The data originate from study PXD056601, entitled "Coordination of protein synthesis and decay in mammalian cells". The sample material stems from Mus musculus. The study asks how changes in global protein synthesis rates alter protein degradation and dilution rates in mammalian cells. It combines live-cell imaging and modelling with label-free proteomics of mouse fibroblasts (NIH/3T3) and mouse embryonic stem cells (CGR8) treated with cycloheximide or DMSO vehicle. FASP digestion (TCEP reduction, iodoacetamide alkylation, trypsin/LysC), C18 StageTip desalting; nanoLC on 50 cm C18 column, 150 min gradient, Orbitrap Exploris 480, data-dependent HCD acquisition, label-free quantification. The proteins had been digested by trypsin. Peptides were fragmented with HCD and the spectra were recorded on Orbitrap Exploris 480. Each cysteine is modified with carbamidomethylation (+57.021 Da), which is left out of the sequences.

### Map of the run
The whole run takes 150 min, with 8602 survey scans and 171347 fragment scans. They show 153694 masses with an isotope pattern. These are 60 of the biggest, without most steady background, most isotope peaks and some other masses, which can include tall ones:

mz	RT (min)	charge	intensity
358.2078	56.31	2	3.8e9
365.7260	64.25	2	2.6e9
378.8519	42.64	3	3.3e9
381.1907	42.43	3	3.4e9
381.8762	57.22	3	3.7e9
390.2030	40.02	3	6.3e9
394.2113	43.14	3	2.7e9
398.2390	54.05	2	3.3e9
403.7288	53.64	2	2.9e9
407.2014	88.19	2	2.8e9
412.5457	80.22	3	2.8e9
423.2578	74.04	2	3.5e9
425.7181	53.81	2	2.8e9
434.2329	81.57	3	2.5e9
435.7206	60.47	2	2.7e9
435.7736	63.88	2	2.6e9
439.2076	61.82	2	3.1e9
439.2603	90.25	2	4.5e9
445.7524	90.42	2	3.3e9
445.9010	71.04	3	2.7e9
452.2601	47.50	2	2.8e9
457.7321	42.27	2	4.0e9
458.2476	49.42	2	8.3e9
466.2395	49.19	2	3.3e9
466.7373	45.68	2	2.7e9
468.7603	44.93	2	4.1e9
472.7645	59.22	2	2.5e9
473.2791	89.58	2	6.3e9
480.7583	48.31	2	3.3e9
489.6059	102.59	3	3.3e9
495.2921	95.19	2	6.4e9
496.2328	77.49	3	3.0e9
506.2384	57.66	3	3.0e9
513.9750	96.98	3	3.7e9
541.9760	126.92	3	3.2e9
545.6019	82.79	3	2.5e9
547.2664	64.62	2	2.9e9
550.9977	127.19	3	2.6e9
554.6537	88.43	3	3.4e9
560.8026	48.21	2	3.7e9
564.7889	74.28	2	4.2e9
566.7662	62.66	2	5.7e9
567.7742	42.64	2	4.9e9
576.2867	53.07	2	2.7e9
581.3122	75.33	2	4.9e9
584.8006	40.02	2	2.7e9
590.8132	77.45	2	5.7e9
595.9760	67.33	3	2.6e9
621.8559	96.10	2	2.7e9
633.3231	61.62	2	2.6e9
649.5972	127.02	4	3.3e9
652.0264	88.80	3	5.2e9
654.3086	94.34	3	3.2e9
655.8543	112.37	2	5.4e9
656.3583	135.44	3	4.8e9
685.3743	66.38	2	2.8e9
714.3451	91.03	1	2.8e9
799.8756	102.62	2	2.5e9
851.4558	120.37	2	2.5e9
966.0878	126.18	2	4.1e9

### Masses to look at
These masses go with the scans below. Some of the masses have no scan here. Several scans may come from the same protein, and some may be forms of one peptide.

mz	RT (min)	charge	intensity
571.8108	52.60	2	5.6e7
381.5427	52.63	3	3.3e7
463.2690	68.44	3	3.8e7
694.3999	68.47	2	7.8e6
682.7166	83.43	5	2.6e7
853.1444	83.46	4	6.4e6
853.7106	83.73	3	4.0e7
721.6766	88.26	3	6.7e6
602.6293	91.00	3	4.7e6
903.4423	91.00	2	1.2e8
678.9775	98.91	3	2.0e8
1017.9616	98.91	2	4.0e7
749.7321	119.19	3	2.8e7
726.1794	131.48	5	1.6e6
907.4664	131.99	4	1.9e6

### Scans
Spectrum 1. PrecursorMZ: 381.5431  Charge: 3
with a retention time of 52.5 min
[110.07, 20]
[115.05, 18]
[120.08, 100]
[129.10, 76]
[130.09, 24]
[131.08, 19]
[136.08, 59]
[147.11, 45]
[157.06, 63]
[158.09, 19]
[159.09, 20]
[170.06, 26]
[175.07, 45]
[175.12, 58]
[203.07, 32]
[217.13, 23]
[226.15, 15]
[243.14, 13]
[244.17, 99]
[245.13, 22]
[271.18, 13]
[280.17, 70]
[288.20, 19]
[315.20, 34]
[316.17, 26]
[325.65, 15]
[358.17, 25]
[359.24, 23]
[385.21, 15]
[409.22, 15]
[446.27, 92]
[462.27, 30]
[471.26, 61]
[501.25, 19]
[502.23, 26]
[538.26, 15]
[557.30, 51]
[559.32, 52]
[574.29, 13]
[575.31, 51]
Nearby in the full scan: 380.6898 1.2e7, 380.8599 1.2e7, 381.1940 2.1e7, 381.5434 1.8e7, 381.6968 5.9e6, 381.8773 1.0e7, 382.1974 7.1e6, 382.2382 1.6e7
Putative IDs:
  NKDLPESALR (confidence 99%)
Explained peaks: {"446.27": "y4", "471.26": "b4", "175.12": "y1", "575.31": "y5", "557.30": "y5-18", "358.17": "b3", "359.24": "y3", "288.20": "y2", "158.09": "y1-17", "243.14": "b2", "271.18": "y2-17"}

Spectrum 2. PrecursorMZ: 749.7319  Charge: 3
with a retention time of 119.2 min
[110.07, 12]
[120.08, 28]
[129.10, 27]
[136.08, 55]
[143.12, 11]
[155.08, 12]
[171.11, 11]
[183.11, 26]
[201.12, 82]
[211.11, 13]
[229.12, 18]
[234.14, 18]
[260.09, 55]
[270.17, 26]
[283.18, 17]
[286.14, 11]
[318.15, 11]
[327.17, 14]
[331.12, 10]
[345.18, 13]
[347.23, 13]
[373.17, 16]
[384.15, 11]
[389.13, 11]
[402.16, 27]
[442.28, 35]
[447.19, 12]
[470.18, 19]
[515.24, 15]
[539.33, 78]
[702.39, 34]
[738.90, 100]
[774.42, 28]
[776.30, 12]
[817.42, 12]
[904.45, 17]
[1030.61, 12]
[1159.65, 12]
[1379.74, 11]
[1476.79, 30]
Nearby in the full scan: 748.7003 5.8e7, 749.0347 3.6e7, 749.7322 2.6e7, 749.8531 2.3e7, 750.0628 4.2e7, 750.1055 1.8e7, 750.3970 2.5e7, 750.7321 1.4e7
Putative IDs:
  EVSDGIVAPGYEEEALKILSK (confidence 90%)
Explained peaks: {"738.90": "y13^2", "201.12": "a2", "136.08": "imm. Y", "1476.79": "y13", "774.42": "y14^2", "129.10": "y1-18", "470.18": "b5-18", "234.14": "y2", "229.12": "b2", "373.17": "internal SDGI", "347.23": "y3", "211.11": "b2-18", "155.08": "internal PG", "1159.65": "y10", "447.19": "internal PGYE", "1030.61": "y9", "171.11": "internal GI", "143.12": "internal GI-28", "1379.74": "y12", "286.14": "internal DGI", "318.15": "internal PGY"}
Another precursor seems to contribute: SGDAAIVDMVPGKPMCVESFSDYPPLGR [z=4] - b3 260.09, b4 331.12, b5 402.16, y4 442.28, b6 515.24, y5 539.33, y6 702.39, y7 817.42, y8 904.45

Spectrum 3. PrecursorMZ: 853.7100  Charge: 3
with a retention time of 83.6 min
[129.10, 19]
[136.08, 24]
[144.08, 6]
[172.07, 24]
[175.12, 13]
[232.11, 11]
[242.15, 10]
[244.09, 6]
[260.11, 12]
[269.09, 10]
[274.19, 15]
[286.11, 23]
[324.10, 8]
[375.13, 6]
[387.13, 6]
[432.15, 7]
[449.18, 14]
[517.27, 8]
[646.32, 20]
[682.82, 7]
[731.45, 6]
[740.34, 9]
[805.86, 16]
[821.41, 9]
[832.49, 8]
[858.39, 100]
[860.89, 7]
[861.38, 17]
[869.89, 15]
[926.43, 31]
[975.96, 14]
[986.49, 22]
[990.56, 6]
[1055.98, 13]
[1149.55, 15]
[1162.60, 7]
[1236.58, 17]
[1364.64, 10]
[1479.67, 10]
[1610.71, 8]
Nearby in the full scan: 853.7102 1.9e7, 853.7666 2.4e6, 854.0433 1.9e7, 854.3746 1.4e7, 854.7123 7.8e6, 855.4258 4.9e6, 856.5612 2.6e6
Putative IDs:
  NGNYCVLQMDQSYKPDENEVR (confidence 99%)
Explained peaks: {"858.39": "y7", "926.43": "y15^2", "172.07": "b2", "136.08": "imm. Y", "286.11": "b3", "986.49": "y8", "646.32": "y5", "1236.58": "y10", "861.38": "y14-17^2", "805.86": "y13^2", "1149.55": "y9", "869.89": "y14^2", "274.19": "y2", "975.96": "y16^2", "449.18": "b4", "175.12": "y1", "1055.98": "y17^2", "260.11": "internal CV", "232.11": "internal CV-28", "269.09": "b3-17", "242.15": "internal LQ", "1479.67": "y12", "1364.64": "y11", "740.34": "y12^2", "324.10": "internal YC", "1610.71": "y13", "517.27": "y4", "860.89": "y14-18^2", "432.15": "b4-17", "682.82": "y11^2", "144.08": "a2", "375.13": "internal QMD", "244.09": "internal DQ"}

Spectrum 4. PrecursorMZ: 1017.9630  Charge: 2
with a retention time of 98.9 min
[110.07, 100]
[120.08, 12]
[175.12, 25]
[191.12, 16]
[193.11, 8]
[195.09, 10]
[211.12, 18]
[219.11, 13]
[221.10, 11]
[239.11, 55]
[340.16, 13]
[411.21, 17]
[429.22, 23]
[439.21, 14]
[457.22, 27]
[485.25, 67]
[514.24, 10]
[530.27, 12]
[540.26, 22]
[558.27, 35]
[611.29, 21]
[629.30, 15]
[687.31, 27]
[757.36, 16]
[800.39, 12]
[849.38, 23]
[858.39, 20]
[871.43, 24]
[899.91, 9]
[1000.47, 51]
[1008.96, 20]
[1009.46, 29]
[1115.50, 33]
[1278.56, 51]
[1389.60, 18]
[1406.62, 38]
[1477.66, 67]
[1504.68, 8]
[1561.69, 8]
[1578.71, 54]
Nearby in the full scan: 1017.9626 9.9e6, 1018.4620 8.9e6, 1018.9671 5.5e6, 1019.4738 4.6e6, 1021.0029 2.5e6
Putative IDs:
  AFTHTAQYDEAISDYFR (confidence 99%)
Explained peaks: {"110.07": "imm. H", "1477.66": "y12", "485.25": "y3", "239.11": "internal TH", "1578.71": "y13", "1000.47": "y8", "1278.56": "y10", "1406.62": "y11", "558.27": "b5", "1115.50": "y9", "1009.46": "parent-17^2", "687.31": "y5", "457.22": "b4", "175.12": "y1", "871.43": "y7", "849.38": "y14-18^2", "429.22": "a4", "540.26": "b5-18", "611.29": "b6-18", "1008.96": "parent-18^2", "858.39": "y14^2", "1389.60": "y11-17", "211.12": "internal TH-28", "191.12": "a2", "757.36": "b7", "629.30": "b6", "439.21": "b4-18", "219.11": "b2", "340.16": "internal THT", "120.08": "imm. F", "800.39": "y6", "530.27": "a5", "221.10": "internal TH-18", "899.91": "y15-18^2", "1561.69": "y13-17"}

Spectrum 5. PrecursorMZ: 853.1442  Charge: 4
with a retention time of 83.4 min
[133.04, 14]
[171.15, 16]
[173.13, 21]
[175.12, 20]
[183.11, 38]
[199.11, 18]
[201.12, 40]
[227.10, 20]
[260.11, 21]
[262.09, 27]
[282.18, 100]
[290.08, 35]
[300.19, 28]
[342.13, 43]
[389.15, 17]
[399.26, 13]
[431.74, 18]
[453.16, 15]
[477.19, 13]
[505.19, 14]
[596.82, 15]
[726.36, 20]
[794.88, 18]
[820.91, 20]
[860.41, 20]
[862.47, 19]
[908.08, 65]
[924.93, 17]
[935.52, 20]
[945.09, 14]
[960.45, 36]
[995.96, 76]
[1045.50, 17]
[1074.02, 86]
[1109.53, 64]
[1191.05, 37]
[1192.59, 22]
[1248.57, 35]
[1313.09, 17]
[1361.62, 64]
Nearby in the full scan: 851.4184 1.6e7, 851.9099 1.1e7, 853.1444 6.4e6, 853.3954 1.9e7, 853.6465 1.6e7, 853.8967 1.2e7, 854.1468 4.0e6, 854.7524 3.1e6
Putative IDs:
  VTVVCEPEDYAGVAAEMHGSDSKDTSLETRR (confidence 99%)
Explained peaks: {"282.18": "b3-18", "1074.02": "y20^2", "995.96": "y18^2", "908.08": "y25^3", "1361.62": "y25^2", "1109.53": "y21^2", "342.13": "internal PED", "201.12": "b2", "183.11": "b2-18", "1191.05": "y22^2", "960.45": "y17^2", "1248.57": "y23^2", "290.08": "internal CE", "300.19": "b3", "262.09": "internal CE-28", "173.13": "a2", "260.11": "internal VC", "227.10": "internal EP", "726.36": "y13^2", "175.12": "y1", "860.41": "y15^2", "862.47": "y7", "794.88": "y14^2", "199.11": "internal EP-28", "431.74": "y7^2", "389.15": "internal VCE", "1313.09": "y24^2", "1045.50": "y19^2", "924.93": "y16^2", "596.82": "y10^2", "133.04": "imm. C(cam)", "505.19": "internal PEDY", "399.26": "b4"}

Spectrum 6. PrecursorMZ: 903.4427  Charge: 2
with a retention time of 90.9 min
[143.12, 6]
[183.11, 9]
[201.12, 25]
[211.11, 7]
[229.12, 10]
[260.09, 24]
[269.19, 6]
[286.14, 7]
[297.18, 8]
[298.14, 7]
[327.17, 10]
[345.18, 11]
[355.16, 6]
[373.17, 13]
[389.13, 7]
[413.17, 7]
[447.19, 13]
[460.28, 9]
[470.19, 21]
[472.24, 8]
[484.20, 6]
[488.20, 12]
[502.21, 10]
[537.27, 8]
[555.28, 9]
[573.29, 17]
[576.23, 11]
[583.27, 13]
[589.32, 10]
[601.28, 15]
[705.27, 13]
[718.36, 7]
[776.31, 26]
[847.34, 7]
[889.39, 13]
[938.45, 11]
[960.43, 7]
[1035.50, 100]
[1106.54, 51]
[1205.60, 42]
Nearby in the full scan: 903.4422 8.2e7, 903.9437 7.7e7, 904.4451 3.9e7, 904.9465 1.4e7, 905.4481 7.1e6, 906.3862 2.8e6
Against scan 2, this peptide measures about 441.30 Da lighter. Recurring here: scan 2's b2. Moved by the same mass: scan 2's y9 to 589.32 (y5 here), y10 to 718.36 (y6 here), y12 to 938.45 (y8 here), y13 to 1035.50 (y9 here).
Putative IDs:
  EVSDGIVAPGYEEEALK (confidence 99%)
Explained peaks: {"1035.50": "y9", "1106.54": "y10", "1205.60": "y11", "201.12": "a2", "260.09": "internal SDG", "470.19": "b5-18", "573.29": "a6", "601.28": "b6", "373.17": "internal SDGI", "447.19": "internal PGYE", "705.27": "internal PGYEEE", "583.27": "b6-18", "488.20": "b5", "576.23": "internal PGYEE", "938.45": "y8", "229.12": "b2", "589.32": "y5", "460.28": "y4", "298.14": "b3-18", "286.14": "internal DGI", "413.17": "b4-18", "211.11": "b2-18", "718.36": "y6"}

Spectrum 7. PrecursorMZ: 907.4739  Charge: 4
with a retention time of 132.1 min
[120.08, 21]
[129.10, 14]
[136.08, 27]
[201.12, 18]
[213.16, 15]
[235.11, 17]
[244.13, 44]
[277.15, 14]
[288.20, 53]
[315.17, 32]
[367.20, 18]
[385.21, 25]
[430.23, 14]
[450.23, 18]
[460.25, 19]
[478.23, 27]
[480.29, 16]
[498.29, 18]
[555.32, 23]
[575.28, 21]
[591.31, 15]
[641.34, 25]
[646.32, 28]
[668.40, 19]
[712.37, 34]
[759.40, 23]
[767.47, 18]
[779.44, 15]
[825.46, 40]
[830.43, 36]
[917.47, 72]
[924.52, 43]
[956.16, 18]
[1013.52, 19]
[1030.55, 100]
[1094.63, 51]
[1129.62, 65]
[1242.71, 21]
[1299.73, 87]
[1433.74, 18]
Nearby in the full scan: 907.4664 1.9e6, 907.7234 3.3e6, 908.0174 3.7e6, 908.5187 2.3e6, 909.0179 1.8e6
Putative IDs:
  SGVAYIVAPSGSTADKVVIEACDELGIVLAHTDLR (confidence 90%)
Explained peaks: {"288.20": "y2", "1094.63": "y10", "244.13": "b3", "924.52": "y8", "825.46": "y7", "712.37": "y6", "315.17": "b4", "478.23": "b5", "136.08": "imm. Y", "641.34": "y5", "956.16": "y27^3", "1433.74": "y27^2", "450.23": "a5", "591.31": "b6"}

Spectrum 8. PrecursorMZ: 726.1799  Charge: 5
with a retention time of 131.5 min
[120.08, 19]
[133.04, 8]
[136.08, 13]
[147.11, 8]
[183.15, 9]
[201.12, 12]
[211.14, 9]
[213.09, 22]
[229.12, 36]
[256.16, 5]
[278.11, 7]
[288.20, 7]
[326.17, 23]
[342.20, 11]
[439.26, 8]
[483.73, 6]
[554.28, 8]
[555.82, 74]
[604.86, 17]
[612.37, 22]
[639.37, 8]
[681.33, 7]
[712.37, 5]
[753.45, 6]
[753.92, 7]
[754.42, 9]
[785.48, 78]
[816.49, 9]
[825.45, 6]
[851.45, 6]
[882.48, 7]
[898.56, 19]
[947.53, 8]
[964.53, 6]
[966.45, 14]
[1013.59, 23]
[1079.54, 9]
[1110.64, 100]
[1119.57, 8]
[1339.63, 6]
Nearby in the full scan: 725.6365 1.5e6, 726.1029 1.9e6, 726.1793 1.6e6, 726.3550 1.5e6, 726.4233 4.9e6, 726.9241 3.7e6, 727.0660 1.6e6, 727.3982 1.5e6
Same neutral mass as scan 7, in a different charge state. Shared peaks include that scan's y2, y6 and y7.
Putative IDs:
  SGVAYIVAPSGSTADKVVIEACDELGIVLAHTDLR (confidence 60%)
Explained peaks: {"136.08": "imm. Y", "1079.54": "b22-18^2", "133.04": "imm. C(cam)", "288.20": "y2", "825.45": "y7", "712.37": "y6"}
Another precursor seems to contribute: LDLPDLPLSDLLK [z=2] - y1 147.11, b2 229.12, b3 342.20, b4 439.26, b5 554.28, y7 785.48, y8 898.56, b9 964.53, y9 1013.59, y10 1110.64

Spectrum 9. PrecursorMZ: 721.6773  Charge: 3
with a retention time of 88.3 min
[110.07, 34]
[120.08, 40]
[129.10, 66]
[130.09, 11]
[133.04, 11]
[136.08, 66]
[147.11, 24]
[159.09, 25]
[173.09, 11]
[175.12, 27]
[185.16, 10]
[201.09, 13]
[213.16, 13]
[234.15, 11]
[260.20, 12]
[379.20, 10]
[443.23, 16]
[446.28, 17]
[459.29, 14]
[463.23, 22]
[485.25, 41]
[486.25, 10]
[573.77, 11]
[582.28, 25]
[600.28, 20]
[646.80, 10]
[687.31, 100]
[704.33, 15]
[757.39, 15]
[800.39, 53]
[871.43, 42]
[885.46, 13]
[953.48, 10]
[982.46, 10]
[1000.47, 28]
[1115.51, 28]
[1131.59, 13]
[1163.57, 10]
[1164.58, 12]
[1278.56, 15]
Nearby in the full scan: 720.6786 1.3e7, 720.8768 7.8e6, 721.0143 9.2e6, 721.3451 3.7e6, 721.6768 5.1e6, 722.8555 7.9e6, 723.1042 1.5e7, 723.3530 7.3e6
Relative to scan 4, this peptide measures about 128.10 Da heavier. Recurring here: scan 4's y1, y3, y5, y6, y7, y8, y9 and y10. Shifted by that mass: scan 4's b6 to 757.39 (b7 here), b7 to 885.46 (b8 here).
Putative IDs:
  KAFTHTAQYDEAISDYFR (confidence 99%)
Explained peaks: {"687.31": "y5", "136.08": "imm. Y", "800.39": "y6", "871.43": "y7", "485.25": "y3", "120.08": "imm. F", "110.07": "imm. H", "1115.51": "y9", "1000.47": "y8", "175.12": "y1", "582.28": "b10^2", "600.28": "y4", "443.23": "b8^2", "1278.56": "y10", "757.39": "b7", "885.46": "b8", "201.09": "internal EA", "173.09": "internal TA", "573.77": "b10-17^2", "379.20": "b7^2", "646.80": "b11^2"}

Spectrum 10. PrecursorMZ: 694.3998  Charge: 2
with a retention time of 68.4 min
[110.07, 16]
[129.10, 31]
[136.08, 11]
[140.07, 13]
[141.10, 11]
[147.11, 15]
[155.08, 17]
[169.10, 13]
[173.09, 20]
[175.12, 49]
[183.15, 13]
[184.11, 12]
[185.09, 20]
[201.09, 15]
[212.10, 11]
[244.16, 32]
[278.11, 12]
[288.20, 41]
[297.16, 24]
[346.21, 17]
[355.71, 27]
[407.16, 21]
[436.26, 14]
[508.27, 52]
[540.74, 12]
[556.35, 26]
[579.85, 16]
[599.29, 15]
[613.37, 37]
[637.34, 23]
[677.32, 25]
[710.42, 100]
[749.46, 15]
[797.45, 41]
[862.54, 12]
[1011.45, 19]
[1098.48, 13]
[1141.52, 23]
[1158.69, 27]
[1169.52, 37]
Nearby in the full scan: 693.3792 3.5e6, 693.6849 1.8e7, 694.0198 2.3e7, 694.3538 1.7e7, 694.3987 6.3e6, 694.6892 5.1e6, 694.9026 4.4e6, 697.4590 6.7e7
Putative IDs:
  QTPAQLYTLKPK (confidence 85%)
Explained peaks: {"244.16": "y2", "129.10": "y1-18", "1158.69": "y10", "579.85": "y10^2", "147.11": "y1", "749.46": "y6", "862.54": "y7", "136.08": "imm. Y", "212.10": "b2-18"}

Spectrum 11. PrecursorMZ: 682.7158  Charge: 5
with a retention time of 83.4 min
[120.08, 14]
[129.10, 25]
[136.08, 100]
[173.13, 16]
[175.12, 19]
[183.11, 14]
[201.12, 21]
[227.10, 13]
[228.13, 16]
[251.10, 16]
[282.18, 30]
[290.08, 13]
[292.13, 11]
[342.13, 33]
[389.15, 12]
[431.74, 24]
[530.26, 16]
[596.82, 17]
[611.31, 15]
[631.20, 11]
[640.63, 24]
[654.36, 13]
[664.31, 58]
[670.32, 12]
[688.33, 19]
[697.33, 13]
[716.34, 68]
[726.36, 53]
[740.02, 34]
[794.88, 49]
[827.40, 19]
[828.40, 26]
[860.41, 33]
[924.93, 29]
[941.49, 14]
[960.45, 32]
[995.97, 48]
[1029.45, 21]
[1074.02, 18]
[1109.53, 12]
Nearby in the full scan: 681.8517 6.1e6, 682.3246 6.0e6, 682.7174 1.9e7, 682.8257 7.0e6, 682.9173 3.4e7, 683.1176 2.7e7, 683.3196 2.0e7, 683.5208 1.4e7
The same neutral mass as scan 5, at another charge and at about the same time. The peaks in common include scan 5's y13^2, y14^2, y15^2, y16^2, y17^2, y18^2, y20^2 and y21^2.
Putative IDs:
  VTVVCEPEDYAGVAAEMHGSDSKDTSLETRR (confidence 99%)
Explained peaks: {"136.08": "imm. Y", "716.34": "y20^3", "664.31": "y18^3", "726.36": "y13^2", "794.88": "y14^2", "995.97": "y18^2", "740.02": "y21^3", "860.41": "y15^2", "342.13": "internal PED", "960.45": "y17^2", "282.18": "b3-18", "924.93": "y16^2", "640.63": "y17^3", "431.74": "y7^2", "201.12": "b2", "1029.45": "b9", "688.33": "b6", "175.12": "y1", "1074.02": "y20^2", "596.82": "y10^2", "228.13": "internal AGV", "173.13": "a2", "530.26": "y14^3", "183.11": "b2-18", "227.10": "internal EP", "697.33": "y19^3", "290.08": "internal CE", "1109.53": "y21^2", "389.15": "internal VCE", "670.32": "b6-18", "292.13": "internal YAG"}

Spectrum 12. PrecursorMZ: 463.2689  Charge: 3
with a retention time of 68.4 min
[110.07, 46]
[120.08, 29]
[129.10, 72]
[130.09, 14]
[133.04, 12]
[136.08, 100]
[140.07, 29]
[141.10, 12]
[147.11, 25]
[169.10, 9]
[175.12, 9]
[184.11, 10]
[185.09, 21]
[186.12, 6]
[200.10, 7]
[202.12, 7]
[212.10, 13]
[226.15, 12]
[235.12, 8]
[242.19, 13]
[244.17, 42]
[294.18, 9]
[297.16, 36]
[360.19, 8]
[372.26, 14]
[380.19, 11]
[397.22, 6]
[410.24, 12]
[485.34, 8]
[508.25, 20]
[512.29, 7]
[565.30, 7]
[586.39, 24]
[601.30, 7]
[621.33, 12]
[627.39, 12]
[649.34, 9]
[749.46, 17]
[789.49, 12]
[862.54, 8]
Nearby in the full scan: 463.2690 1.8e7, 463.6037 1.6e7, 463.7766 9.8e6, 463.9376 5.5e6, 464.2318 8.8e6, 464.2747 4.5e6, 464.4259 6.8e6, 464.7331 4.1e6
The same neutral mass as scan 10, at another charge and at about the same time. The peaks in common include scan 10's y1, y2, y6 and y7.
Putative IDs:
  QTPAQLYTLKPK (confidence 99%)
Explained peaks: {"136.08": "imm. Y", "129.10": "y1-18", "244.17": "y2", "297.16": "internal PAQ", "147.11": "y1", "586.39": "y5", "508.25": "b5-18", "749.46": "y6", "130.09": "y1-17", "372.26": "y3", "212.10": "b2-18", "242.19": "internal LK", "141.10": "internal PA-28", "226.15": "y2-18", "621.33": "b6-18", "410.24": "internal PAQL", "380.19": "b4-18", "169.10": "internal PA", "485.34": "y4", "862.54": "y7", "202.12": "a2", "200.10": "internal AQ"}

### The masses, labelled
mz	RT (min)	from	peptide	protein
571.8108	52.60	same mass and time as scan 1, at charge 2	NKDLPESALR	Atic
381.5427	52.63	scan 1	NKDLPESALR	Atic
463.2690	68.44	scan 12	QTPAQLYTLKPK	Atic
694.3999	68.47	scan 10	QTPAQLYTLKPK	Atic
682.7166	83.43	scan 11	VTVVCEPEDYAGVAAEMHGSDSKDTSLETRR	Atic
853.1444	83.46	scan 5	VTVVCEPEDYAGVAAEMHGSDSKDTSLETRR	Atic
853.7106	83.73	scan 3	NGNYCVLQMDQSYKPDENEVR	Atic
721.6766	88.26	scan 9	KAFTHTAQYDEAISDYFR	Atic
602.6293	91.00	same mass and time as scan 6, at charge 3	EVSDGIVAPGYEEEALK	Atic
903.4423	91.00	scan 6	EVSDGIVAPGYEEEALK	Atic
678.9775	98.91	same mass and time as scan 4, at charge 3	AFTHTAQYDEAISDYFR	Atic
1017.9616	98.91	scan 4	AFTHTAQYDEAISDYFR	Atic
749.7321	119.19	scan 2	EVSDGIVAPGYEEEALKILSK	Atic
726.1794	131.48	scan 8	SGVAYIVAPSGSTADKVVIEACDELGIVLAHTDLR (uncertain)	Atic, if the peptide is right
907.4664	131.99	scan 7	SGVAYIVAPSGSTADKVVIEACDELGIVLAHTDLR	Atic

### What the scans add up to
- Scans 1, 2, 3, 4, 5, 6, 7, 9, 10, 11 and 12: 9 peptides of Bifunctional purine biosynthesis protein ATIC (Atic, Q9CWJ9). These scans cover residues 142-172, 177-194, 214-225, 336-356, 359-379, 407-416 and 554-588 of its 592 residues. Scan 8 may belong here too.